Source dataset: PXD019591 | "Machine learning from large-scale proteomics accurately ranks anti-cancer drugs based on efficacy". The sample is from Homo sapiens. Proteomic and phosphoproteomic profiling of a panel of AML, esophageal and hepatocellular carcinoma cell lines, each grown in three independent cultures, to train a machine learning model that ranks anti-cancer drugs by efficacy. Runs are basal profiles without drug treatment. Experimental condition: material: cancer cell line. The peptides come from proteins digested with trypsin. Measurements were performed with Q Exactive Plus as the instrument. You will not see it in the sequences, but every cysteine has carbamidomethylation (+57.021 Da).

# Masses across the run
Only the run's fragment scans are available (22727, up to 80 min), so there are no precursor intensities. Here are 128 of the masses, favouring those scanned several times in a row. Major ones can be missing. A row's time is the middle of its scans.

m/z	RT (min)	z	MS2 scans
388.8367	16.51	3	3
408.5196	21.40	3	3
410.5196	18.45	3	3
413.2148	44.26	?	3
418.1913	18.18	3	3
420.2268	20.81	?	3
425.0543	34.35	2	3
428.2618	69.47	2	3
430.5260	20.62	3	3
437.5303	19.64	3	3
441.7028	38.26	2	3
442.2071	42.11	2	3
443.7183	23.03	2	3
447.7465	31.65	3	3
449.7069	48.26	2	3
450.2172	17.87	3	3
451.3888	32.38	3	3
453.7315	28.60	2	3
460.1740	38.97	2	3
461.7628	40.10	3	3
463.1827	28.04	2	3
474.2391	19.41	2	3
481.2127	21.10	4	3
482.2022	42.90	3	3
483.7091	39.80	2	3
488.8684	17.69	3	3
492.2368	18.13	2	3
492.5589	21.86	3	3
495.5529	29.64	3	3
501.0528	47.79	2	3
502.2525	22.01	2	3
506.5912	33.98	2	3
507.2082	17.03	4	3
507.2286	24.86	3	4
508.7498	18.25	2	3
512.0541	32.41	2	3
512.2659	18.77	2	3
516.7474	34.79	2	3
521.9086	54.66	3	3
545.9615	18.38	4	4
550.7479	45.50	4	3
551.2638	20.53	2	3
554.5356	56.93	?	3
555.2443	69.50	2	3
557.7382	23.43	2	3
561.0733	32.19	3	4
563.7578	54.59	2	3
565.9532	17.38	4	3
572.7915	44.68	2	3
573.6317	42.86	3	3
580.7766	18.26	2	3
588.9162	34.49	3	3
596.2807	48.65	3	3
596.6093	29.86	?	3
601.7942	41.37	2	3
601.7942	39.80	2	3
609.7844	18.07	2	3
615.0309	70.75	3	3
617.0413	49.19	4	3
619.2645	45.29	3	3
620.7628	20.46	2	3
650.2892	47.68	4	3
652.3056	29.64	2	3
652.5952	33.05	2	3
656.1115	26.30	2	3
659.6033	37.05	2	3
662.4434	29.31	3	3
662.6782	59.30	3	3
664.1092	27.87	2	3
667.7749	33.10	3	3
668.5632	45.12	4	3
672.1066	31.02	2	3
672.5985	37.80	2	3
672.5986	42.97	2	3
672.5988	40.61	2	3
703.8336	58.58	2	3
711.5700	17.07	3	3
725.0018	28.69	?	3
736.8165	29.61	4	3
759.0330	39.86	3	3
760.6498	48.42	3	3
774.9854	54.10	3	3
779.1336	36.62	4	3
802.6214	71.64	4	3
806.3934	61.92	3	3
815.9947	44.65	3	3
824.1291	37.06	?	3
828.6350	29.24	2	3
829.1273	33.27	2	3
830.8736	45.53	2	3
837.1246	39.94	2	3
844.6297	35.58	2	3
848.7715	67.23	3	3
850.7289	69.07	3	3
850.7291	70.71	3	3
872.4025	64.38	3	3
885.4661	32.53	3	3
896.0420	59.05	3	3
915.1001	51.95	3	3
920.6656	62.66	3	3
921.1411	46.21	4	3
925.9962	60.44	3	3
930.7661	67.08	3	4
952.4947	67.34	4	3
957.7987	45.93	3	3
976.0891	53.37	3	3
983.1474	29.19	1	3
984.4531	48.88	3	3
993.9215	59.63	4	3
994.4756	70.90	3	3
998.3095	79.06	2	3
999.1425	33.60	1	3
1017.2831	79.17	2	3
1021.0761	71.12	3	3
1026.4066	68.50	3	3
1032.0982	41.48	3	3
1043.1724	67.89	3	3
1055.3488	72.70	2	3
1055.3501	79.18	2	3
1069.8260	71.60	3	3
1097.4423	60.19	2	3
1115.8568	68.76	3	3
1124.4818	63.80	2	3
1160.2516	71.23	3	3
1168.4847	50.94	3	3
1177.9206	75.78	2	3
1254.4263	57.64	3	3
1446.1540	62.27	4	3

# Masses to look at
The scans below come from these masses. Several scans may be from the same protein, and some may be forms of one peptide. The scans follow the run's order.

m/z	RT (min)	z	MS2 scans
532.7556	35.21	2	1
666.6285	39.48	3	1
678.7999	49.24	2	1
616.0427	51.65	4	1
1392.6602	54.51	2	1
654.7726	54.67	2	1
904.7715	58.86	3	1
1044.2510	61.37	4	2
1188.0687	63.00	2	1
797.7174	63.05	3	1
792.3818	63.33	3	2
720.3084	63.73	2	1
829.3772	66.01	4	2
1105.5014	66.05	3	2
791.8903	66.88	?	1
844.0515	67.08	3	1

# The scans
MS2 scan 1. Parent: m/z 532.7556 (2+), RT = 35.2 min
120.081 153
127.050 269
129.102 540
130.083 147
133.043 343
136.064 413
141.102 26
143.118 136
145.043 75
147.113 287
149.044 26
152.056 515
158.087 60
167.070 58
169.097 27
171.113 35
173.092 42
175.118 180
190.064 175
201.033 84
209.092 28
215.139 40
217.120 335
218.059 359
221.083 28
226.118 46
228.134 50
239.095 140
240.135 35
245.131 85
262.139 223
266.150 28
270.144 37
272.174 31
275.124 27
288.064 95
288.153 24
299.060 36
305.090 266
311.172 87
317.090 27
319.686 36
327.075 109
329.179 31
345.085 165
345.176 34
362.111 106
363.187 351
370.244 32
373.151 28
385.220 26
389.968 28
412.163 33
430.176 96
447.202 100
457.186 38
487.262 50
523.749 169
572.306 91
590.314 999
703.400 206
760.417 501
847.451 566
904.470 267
Possible identities: {"CGSGLGGLTDK": 0.99}
Protein: Purine nucleoside phosphorylase (PNP, P00491)
Ions assigned:
y_1	147.113
y_2	262.139
y_3	363.187
y_6	590.314
y_7	703.400
y_8	760.417
y_9	847.451
y_10	904.470
b_2	218.059
b_3	305.090
b_4	362.111
y_1-H2O	129.102
y_3-H2O	345.176
y_6-H2O	572.306
b_5-H2O	457.186
a_1	133.043
a_2	190.064
precursor-H2O²⁺	523.749
internal GL-CO	143.118
internal GL	171.113
internal LT	215.139
internal GLG	228.134
internal GGLT	329.179

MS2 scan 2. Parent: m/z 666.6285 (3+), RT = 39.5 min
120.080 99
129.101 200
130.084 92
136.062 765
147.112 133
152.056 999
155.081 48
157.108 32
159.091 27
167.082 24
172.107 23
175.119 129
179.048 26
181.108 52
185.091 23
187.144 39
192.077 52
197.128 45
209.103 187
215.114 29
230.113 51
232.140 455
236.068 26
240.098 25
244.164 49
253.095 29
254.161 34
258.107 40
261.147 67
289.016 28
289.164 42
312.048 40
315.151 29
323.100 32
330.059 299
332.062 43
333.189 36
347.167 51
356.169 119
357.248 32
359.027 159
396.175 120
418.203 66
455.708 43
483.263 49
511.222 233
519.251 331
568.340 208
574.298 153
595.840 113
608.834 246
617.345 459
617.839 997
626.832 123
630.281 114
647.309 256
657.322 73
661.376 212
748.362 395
Possible identities: {"ATQQQHDFT(+79.97)LTQTADGR": 0.55, "AT(+79.97)QQQHDFTLTQTADGR": 0.35}
The fragments leave the site open.
Protein: DNA-dependent protein kinase catalytic subunit (PRKDC, P78527)
Ions assigned, assuming the first:
y_1	175.119
y_2	232.140
y_3	347.167
y_4	418.203
y_5	519.251
y_6	647.309
y_7	748.362
y_1-H2O	157.108
y_2-NH3	215.114
y_6-NH3	630.281
y_6-H2O²⁺	315.151
b_2-H2O	155.081
b_7-H2O²⁺	396.175
imm. F	120.080

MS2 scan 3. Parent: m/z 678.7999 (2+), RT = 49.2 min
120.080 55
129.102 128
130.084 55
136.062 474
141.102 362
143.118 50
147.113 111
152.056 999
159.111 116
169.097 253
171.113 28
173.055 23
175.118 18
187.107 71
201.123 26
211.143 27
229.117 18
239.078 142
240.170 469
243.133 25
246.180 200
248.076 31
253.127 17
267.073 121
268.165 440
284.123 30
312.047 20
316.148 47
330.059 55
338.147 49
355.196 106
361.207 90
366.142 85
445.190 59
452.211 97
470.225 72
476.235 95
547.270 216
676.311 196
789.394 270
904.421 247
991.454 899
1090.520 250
Possible identities: {"S(+79.97)VVSDLEADDVK": 0.99}
Protein: DNA topoisomerase 2-alpha (TOP2A, P11388)
Ions assigned:
y_1	147.113
y_2	246.180
y_3	361.207
y_4	476.235
y_5	547.270
y_6	676.311
y_7	789.394
y_8	904.421
y_9	991.454
y_10	1090.520
b_2	267.073
b_3	366.142
y_1-H2O	129.102
y_1-NH3	130.084
b_2-H3PO4	169.097
b_3-H3PO4	268.165
b_4-H3PO4	355.196
b_5-H3PO4	470.225
a_2	239.078
a_3	338.147
internal VS-CO	159.111
internal VS	187.107
internal DL-CO	201.123
internal DL	229.117
internal LE	243.133
internal SDL	316.148
internal SDLE	445.190

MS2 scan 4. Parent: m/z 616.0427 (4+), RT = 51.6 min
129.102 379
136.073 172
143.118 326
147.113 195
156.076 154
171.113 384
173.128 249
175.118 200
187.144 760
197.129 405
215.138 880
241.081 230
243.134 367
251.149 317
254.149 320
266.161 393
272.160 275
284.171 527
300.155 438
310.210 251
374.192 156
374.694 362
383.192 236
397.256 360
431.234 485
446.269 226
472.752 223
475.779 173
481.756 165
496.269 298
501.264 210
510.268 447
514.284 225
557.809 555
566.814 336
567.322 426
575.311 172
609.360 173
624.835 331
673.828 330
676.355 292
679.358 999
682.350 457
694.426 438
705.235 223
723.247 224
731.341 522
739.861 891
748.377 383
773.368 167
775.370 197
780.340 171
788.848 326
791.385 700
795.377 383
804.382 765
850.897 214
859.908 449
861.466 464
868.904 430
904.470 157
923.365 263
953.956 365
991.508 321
Possible identities: {"LTLEGLEEDDDDRVS(+79.97)PTVLHK": 0.99}
Protein: Glycerophosphocholine phosphodiesterase GPCPD1 (GPCPD1, Q9NPB8)
Ions assigned:
y_1	147.113
y_2	284.171
y_3	397.256
y_6	694.426
y_11²⁺	673.828
y_12²⁺	731.341
y_13²⁺	788.848
b_2	215.138
b_5	514.284
y_1-H2O	129.102
y_2-H2O	266.161
y_10-H3PO4²⁺	567.322
y_11-H3PO4²⁺	624.835
y_12-H3PO4²⁺	682.350
y_13-H3PO4²⁺	739.861
y_13-NH3²⁺	780.340
y_14-H3PO4²⁺	804.382
y_15-H3PO4²⁺	868.904
y_17-H3PO4²⁺	953.956
b_2-H2O	197.129
b_3-H2O	310.210
b_5-H2O	496.269
b_6-H2O	609.360
a_2	187.144
internal GL-CO	143.118
internal GL	171.113
internal LE	243.134
internal LH	251.149
internal LEG	300.155

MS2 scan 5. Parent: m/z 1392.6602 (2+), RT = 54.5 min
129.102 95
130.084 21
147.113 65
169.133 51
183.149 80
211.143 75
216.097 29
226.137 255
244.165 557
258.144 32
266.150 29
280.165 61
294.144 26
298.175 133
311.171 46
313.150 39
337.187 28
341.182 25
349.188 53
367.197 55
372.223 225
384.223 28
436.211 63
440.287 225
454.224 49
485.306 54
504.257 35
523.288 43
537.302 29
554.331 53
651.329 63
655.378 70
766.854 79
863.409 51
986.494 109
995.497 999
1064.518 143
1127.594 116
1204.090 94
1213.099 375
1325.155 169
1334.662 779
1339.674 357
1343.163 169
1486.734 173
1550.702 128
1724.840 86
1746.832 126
Possible identities: {"GSVPLSSS(+79.97)PPATHFPDETEITNPVPK": 0.55, "GSVPLS(+79.97)SSPPATHFPDETEITNPVPK": 0.20, "GSVPLSS(+79.97)SPPATHFPDETEITNPVPK": 0.10}
The fragments leave the site open.
Protein: DNA topoisomerase 2-alpha (TOP2A, P11388)
Ions assigned, assuming the first:
y_1	147.113
y_2	244.165
y_4	440.287
y_5	554.331
y_6	655.378
y_10	1127.594
y_12	1339.674
y_13	1486.734
y_15	1724.840
y_18²⁺	995.497
b_4	341.182
y_1-H2O	129.102
y_1-NH3	130.084
y_5-NH3	537.302
y_18-H2O²⁺	986.494
b_6-H2O	523.288
internal PL-CO	183.149
internal PL	211.143
internal TN	216.097
internal PPA	266.150
internal PLS-H2O	280.165
internal PLS	298.175
internal NPV	311.171
internal TNP	313.150
internal PPAT	367.197
internal PPATH	504.257
internal PPATHF	651.329

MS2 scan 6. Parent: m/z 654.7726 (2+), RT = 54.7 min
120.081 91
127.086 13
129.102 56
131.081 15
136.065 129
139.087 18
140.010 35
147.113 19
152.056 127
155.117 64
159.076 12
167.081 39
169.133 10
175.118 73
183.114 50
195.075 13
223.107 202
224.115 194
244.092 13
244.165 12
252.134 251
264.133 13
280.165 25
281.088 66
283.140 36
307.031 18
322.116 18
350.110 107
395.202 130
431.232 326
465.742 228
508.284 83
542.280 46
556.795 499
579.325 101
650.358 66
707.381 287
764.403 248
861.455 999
Possible identities: {"S(+79.97)LS(+79.97)PGGAALGYR": 0.99}
Protein: RNA-binding protein 15 (RBM15, Q96T37)
Ions assigned:
y_1	175.118
y_3	395.202
y_4	508.284
y_5	579.325
y_6	650.358
y_7	707.381
y_8	764.403
y_9	861.455
y_9²⁺	431.232
b_2	281.088
y_10-H3PO4²⁺	465.742
b_2-H3PO4	183.114
b_3-H3PO4	350.110
a_1	140.010
internal PGGA	283.140

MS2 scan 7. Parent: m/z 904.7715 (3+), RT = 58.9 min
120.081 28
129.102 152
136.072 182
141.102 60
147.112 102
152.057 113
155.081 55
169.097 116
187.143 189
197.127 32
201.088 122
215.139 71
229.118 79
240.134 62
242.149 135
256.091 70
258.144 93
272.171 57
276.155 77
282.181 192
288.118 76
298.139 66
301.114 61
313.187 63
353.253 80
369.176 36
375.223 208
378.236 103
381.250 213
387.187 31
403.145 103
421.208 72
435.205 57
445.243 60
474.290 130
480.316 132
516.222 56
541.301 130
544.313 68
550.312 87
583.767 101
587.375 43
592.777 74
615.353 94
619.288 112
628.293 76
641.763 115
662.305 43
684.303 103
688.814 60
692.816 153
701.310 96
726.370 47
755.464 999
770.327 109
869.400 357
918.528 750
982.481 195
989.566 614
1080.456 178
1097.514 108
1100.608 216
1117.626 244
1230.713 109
Possible identities: {"KEEENAS(+79.97)VIDSAELQAYPALVVEK": 0.99}
Protein: DNA-dependent protein kinase catalytic subunit (PRKDC, P78527)
Ions assigned:
y_1	147.112
y_2	276.155
y_3	375.223
y_4	474.290
y_5	587.375
y_7	755.464
y_7²⁺	378.236
y_8	918.528
y_9	989.566
y_10	1117.626
y_11	1230.713
b_2	258.144
b_3	387.187
b_6	701.310
b_9	1080.456
b_11²⁺	641.763
y_1-H2O	129.102
y_10-H2O²⁺	550.312
b_2-H2O	240.134
b_3-H2O	369.176
b_7-H3PO4	770.327
b_8-H3PO4	869.400
b_8-H3PO4²⁺	435.205
b_9-H3PO4	982.481
b_10-H3PO4	1097.514
b_11-H3PO4²⁺	592.777
b_12-H3PO4²⁺	628.293
b_13-H3PO4²⁺	692.816
internal PA-CO	141.102
internal PA	169.097
internal AE	201.088
internal ID	229.118
internal LQ	242.149
internal PAL	282.181
internal SAE	288.118
internal LQA	313.187
internal PALV	381.250
internal DSAE	403.145
internal YPAL	445.243
internal PALVV	480.316

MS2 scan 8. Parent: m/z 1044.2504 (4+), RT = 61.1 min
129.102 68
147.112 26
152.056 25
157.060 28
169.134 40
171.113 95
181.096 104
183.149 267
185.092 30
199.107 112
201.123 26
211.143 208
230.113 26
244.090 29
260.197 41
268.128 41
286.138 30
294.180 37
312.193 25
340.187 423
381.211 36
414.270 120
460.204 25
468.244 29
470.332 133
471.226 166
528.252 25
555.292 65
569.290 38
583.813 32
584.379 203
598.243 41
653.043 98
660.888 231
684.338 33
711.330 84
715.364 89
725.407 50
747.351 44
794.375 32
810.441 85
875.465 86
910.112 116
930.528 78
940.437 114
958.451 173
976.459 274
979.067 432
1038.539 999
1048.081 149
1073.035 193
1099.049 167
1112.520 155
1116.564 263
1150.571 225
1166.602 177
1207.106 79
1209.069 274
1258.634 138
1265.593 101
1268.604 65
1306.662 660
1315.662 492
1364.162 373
Possible identities: {"SSSPTSSLTQPIEMPTLSSS(+79.97)PTEERPTVGPGQQDNPLLK": 0.85}
Protein: Lysine-specific demethylase 3B (KDM3B, Q7LBC6)
Ions assigned:
y_1	147.112
y_2	260.197
y_4	470.332
y_5	584.379
y_10²⁺	555.292
y_11	1166.602
y_11²⁺	583.813
y_15²⁺	810.441
y_19²⁺	1038.539
y_22²⁺	1209.069
y_23²⁺	1265.593
y_25³⁺	910.112
b_5	460.204
b_8	747.351
b_10	976.459
y_1-H2O	129.102
y_20-H3PO4²⁺	1073.035
y_21-H3PO4²⁺	1116.564
b_2-H2O	157.060
b_3-H2O	244.090
b_10-H2O	958.451
internal PT-CO	171.113
internal PT-H2O	181.096
internal PI-CO	183.149
internal SP	185.092
internal PT	199.107
internal SL	201.123
internal PI	211.143
internal TQ	230.113
internal SPT-H2O	268.128
internal SPT	286.138
internal PTL-H2O	294.180
internal PTL	312.193
internal PIE	340.187
internal QPIE	468.244
internal PIEM	471.226

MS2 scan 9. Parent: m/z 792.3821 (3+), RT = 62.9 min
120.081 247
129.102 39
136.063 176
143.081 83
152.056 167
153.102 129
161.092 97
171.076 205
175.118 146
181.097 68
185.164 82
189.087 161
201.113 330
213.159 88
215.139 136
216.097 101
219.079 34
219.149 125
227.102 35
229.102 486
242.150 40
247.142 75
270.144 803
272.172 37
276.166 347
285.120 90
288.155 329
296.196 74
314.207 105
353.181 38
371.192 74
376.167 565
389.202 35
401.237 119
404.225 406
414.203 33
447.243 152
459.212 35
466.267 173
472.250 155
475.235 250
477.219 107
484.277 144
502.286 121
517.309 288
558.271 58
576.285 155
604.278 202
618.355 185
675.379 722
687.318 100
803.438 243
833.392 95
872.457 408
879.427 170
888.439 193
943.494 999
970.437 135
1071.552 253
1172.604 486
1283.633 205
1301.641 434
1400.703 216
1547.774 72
Possible identities: {"STVLTPMFVETQAS(+79.97)QGTLQTR": 0.99}
Protein: DNA-dependent protein kinase catalytic subunit (PRKDC, P78527)
Ions assigned:
y_1	175.118
y_2	276.166
y_3	404.225
y_4	517.309
y_5	618.355
y_6	675.379
y_7	803.438
y_8	970.437
b_2	189.087
b_3	288.155
b_4	401.237
b_5	502.286
y_8-H3PO4	872.457
y_9-H3PO4	943.494
y_9-H3PO4²⁺	472.250
y_10-H3PO4	1071.552
y_11-H3PO4	1172.604
y_12-H3PO4	1301.641
y_13-H3PO4	1400.703
y_14-H3PO4	1547.774
y_16-H3PO4²⁺	888.439
b_2-H2O	171.076
b_3-H2O	270.144
b_5-H2O	484.277
a_2	161.092
internal VL-CO	185.164
internal VL	213.159
internal LT	215.139
internal FV-CO	219.149
internal LQ	242.150
internal FV	247.142
internal TVL-H2O	296.196
internal TVL	314.207
internal PMF	376.167
internal PMFV	475.235
internal TPMF	477.219
internal PMFVE	604.278
imm. F	120.081

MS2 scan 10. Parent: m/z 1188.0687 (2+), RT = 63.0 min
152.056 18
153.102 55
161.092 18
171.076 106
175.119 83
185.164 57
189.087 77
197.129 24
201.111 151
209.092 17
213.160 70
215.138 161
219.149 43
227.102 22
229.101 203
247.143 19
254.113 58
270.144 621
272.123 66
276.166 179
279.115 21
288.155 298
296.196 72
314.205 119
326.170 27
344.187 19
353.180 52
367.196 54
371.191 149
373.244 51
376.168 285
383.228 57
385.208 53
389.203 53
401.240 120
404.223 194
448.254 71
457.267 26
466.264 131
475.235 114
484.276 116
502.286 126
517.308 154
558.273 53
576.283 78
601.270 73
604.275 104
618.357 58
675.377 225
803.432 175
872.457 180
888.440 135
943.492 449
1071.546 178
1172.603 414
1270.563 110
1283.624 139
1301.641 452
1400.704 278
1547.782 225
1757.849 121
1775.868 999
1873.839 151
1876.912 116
The same neutral mass as scan 9, in a different charge state and at about the same time. Shared peaks include scan 9's b_5, y_1, y_2, y_3, y_4, y_5, y_6 and y_7.
Possible identities: {"STVLTPMFVETQAS(+79.97)QGTLQTR": 0.99}
Protein: DNA-dependent protein kinase catalytic subunit (PRKDC, P78527)
Ions assigned:
y_1	175.119
y_2	276.166
y_3	404.223
y_4	517.308
y_5	618.357
y_6	675.377
y_7	803.432
y_11	1270.563
y_16	1873.839
b_2	189.087
b_3	288.155
b_4	401.240
b_5	502.286
y_8-H3PO4	872.457
y_9-H3PO4	943.492
y_10-H3PO4	1071.546
y_11-H3PO4	1172.603
y_12-H3PO4	1301.641
y_13-H3PO4	1400.704
y_14-H3PO4	1547.782
y_16-H3PO4	1775.868
y_16-H3PO4²⁺	888.440
y_17-H3PO4	1876.912
b_2-H2O	171.076
b_3-H2O	270.144
b_4-H2O	383.228
b_5-H2O	484.276
a_2	161.092
a_4	373.244
internal VL-CO	185.164
internal LT-H2O	197.129
internal VL	213.160
internal LT	215.138
internal FV-CO	219.149
internal PM	229.101
internal FV	247.143
internal MF	279.115
internal TVL-H2O	296.196
internal TVL	314.205
internal PMF	376.168
internal PMFV	475.235
internal PMFVE	604.275

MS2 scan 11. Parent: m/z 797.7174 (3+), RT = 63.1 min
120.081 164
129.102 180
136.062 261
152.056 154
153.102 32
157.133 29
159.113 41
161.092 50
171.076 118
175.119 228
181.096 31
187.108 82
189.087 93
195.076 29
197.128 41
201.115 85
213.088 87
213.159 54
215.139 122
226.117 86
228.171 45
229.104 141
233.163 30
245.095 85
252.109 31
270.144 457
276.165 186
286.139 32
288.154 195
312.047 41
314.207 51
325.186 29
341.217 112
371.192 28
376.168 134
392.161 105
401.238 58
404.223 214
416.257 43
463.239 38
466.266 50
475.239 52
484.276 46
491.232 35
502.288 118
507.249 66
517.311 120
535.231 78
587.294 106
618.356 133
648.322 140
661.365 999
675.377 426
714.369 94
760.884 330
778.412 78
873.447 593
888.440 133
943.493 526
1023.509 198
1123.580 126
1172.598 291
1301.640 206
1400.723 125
Against scan 9, this peptide measures about 16.01 Da heavier. Recurring here: scan 9's b_4, b_5, y_1, y_2, y_3, y_4, y_5 and y_6.
Possible identities: {"STVLTPM(+15.99)FVETQAS(+79.97)QGTLQTR": 0.90}
Protein: DNA-dependent protein kinase catalytic subunit (PRKDC, P78527)
Ions assigned:
y_1	175.119
y_2	276.165
y_3	404.223
y_4	517.311
y_5	618.356
y_6	675.377
b_2	189.087
b_3	288.154
b_4	401.238
b_5	502.288
y_9-H3PO4	943.493
y_11-H3PO4	1172.598
y_12-H3PO4	1301.640
y_13-H3PO4	1400.723
b_2-H2O	171.076
b_3-H2O	270.144
b_5-H2O	484.276
a_2	161.092
internal LT-H2O	197.128
internal VL	213.159
internal LT	215.139
internal PM(+15.99)	245.095
internal TVL	314.207
internal PM(+15.99)F	392.161
internal PM(+15.99)FV	491.232
imm. F	120.081

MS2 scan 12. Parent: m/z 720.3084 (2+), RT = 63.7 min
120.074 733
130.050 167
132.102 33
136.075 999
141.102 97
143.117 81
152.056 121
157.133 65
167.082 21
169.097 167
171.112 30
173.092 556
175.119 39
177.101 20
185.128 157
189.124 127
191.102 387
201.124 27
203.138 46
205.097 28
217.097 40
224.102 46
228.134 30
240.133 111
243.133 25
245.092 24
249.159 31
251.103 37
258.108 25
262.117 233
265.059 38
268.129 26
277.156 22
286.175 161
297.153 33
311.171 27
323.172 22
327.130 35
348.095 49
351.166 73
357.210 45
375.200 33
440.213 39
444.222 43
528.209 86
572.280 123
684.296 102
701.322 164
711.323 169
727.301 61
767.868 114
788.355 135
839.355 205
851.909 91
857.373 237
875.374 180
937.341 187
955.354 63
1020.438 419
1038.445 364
Possible identities: no reliable match

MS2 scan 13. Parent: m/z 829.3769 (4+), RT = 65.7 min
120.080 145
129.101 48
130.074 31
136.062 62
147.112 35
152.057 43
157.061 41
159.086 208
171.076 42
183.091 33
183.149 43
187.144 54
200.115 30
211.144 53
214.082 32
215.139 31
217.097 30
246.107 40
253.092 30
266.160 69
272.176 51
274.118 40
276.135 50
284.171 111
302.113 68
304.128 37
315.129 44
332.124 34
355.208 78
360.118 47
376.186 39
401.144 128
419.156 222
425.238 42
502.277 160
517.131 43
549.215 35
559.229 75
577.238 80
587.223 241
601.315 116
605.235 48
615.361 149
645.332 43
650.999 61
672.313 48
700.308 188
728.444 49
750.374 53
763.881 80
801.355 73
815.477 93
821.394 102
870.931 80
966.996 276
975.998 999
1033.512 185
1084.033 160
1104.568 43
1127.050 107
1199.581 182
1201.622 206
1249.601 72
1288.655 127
Possible identities: {"SS(+79.97)FDWLTGSSTDPLVDHTSPSSDSLLFAHK": 0.75, "S(+79.97)SFDWLTGSSTDPLVDHTSPSSDSLLFAHK": 0.25}
The fragments leave the site open.
Protein: DNA-dependent protein kinase catalytic subunit (PRKDC, P78527)
Ions assigned, assuming the first:
y_1	147.112
y_2	284.171
y_3	355.208
y_4	502.277
y_5	615.361
y_6	728.444
y_7	815.477
y_10	1104.568
y_11	1201.622
y_11²⁺	601.315
y_12	1288.655
y_14²⁺	763.881
y_15²⁺	821.394
y_16²⁺	870.931
y_18²⁺	975.998
y_18³⁺	650.999
y_19²⁺	1033.512
y_20²⁺	1084.033
y_23²⁺	1199.581
b_4	517.131
y_1-H2O	129.101
y_2-H2O	266.160
y_18-H2O²⁺	966.996
b_2-H3PO4	157.061
b_3-H3PO4	304.128
b_4-H3PO4	419.156
b_5-H3PO4	605.235
internal PL-CO	183.149
internal LT-CO	187.144
internal PL	211.144
internal LT	215.139
internal TGS	246.107
internal DH	253.092
internal DW-CO	274.118
internal DW	302.113
internal DPLV	425.238
imm. F	120.080

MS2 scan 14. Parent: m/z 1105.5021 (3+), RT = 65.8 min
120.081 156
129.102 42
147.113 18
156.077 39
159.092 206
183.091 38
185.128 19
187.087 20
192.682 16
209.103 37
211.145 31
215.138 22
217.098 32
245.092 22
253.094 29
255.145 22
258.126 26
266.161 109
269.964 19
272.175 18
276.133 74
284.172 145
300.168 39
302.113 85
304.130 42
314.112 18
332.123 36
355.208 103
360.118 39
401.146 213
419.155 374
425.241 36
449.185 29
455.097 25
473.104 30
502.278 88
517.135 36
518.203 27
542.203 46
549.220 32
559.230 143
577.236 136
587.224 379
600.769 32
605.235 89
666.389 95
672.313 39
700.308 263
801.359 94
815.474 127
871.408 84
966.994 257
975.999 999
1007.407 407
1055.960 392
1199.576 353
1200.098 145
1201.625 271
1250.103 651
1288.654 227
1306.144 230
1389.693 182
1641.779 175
Possible identities: {"SS(+79.97)FDWLTGSSTDPLVDHTSPSSDSLLFAHK": 0.55, "S(+79.97)SFDWLTGSSTDPLVDHTSPSSDSLLFAHK": 0.40}
The fragments leave the site open.
Protein: DNA-dependent protein kinase catalytic subunit (PRKDC, P78527)
Ions assigned, assuming the first:
y_1	147.113
y_2	284.172
y_3	355.208
y_4	502.278
y_7	815.474
y_11	1201.625
y_12	1288.654
y_13	1389.693
y_15	1641.779
y_18²⁺	975.999
y_23²⁺	1199.576
y_24²⁺	1250.103
b_4	517.135
y_1-H2O	129.102
y_2-H2O	266.161
y_18-H2O²⁺	966.994
b_3-H3PO4	304.130
b_4-H3PO4	419.155
b_5-H3PO4	605.235
internal AH	209.103
internal PL	211.145
internal LT	215.138
internal DH	253.094
internal WL-CO	272.175
internal WL	300.168
internal DW	302.113
internal DPLV	425.241
internal FDW	449.185
imm. F	120.081
imm. W	159.092

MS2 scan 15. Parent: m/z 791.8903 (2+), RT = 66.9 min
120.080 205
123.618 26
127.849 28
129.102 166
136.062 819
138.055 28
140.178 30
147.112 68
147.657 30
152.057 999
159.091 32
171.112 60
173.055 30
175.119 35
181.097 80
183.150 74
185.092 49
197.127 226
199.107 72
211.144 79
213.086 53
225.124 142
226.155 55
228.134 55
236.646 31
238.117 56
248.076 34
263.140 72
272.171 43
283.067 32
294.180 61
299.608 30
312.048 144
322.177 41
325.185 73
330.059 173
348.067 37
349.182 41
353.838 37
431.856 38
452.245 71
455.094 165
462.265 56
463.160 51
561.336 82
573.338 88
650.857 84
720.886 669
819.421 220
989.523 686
Possible identities: {"TT(+79.97)PTLGLEEVLSSR": 0.80, "T(+79.97)TPTLGLEEVLSSR": 0.20}
The fragments leave the site open.
Protein: Krueppel-like factor 4 (KLF4, O43474)
Ions assigned, assuming the first:
y_1	175.119
y_3	349.182
y_4	462.265
y_5	561.336
y_7	819.421
y_9	989.523
y_12²⁺	650.857
b_2	283.067
b_2-H3PO4	185.092
b_4-H2O	463.160

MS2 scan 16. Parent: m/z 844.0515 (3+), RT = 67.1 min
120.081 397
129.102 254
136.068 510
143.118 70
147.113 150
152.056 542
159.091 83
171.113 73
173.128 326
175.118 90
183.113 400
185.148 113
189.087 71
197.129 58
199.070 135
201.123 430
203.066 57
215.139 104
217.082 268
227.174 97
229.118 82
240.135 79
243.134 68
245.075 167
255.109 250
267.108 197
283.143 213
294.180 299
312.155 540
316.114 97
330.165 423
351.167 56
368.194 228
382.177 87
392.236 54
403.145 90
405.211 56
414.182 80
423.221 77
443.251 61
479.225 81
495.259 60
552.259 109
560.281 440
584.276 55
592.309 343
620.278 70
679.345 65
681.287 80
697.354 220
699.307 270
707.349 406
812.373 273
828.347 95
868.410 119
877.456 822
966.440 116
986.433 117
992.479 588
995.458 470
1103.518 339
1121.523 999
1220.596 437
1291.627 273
Possible identities: {"ISELGS(+79.97)QLSDEAVEDGLFHEFK": 0.80, "ISELGSQLS(+79.97)DEAVEDGLFHEFK": 0.15}
The fragments leave the site open.
Protein: RNA-binding protein 15 (RBM15, Q96T37)
Ions assigned, assuming the first:
y_1	147.113
y_2	294.180
y_3	423.221
y_4	560.281
y_5	707.349
y_7	877.456
y_8	992.479
y_9	1121.523
y_10	1220.596
y_11	1291.627
y_15²⁺	868.410
b_2	201.123
b_3	330.165
b_4	443.251
y_1-H2O	129.102
y_3-H2O	405.211
y_9-H2O	1103.518
y_9-H2O²⁺	552.259
b_2-H2O	183.113
b_3-H2O	312.155
b_7-H3PO4	697.354
a_2	173.128
internal LG-CO	143.118
internal LG	171.113
internal SE-CO	189.087
internal SE-H2O	199.070
internal SD	203.066
internal EL-CO	215.139
internal SE	217.082
internal VE	229.118
internal EL	243.134
internal DE	245.075
internal HE	267.108
internal DEA	316.114
internal SDEA	403.145
imm. F	120.081

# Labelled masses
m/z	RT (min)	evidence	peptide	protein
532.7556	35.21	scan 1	CGSGLGGLTDK	PNP
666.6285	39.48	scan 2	ATQQQHDFT(+79.97)LTQTADGR (site uncertain)	PRKDC
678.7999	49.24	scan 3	S(+79.97)VVSDLEADDVK	TOP2A
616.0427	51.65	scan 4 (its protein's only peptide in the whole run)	LTLEGLEEDDDDRVS(+79.97)PTVLHK	GPCPD1 (rests on one peptide)
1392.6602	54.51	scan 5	GSVPLSSS(+79.97)PPATHFPDETEITNPVPK (site uncertain)	TOP2A
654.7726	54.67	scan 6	S(+79.97)LS(+79.97)PGGAALGYR	RBM15
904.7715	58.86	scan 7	KEEENAS(+79.97)VIDSAELQAYPALVVEK	PRKDC
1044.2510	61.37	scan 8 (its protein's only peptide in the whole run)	SSSPTSSLTQPIEMPTLSSS(+79.97)PTEERPTVGPGQQDNPLLK	KDM3B (rests on one peptide)
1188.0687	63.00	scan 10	STVLTPMFVETQAS(+79.97)QGTLQTR	PRKDC
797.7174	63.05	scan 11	STVLTPM(+15.99)FVETQAS(+79.97)QGTLQTR	PRKDC
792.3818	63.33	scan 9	STVLTPMFVETQAS(+79.97)QGTLQTR	PRKDC
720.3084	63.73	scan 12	unknown	-
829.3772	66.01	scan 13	SS(+79.97)FDWLTGSSTDPLVDHTSPSSDSLLFAHK (site uncertain)	PRKDC
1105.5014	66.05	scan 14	SS(+79.97)FDWLTGSSTDPLVDHTSPSSDSLLFAHK (site uncertain)	PRKDC
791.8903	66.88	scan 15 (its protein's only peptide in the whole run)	TT(+79.97)PTLGLEEVLSSR (site uncertain)	KLF4 (rests on one peptide)
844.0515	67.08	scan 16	ISELGS(+79.97)QLSDEAVEDGLFHEFK (site uncertain)	RBM15

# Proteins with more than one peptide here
- Scans 2, 7, 9, 10, 11, 13 and 14: 4 peptides of DNA-dependent protein kinase catalytic subunit (PRKDC, P78527). These scans cover residues 2599-2619, 2637-2683 and 3426-3449 of its 4128 residues.
- Scans 3 and 5: 2 peptides of DNA topoisomerase 2-alpha (TOP2A, P11388). These scans cover residues 1374-1411 of its 1531 residues.
- Scans 6 and 16: 2 peptides of RNA-binding protein 15 (RBM15, Q96T37). These scans cover residues 174-195 and 292-303 of its 977 residues.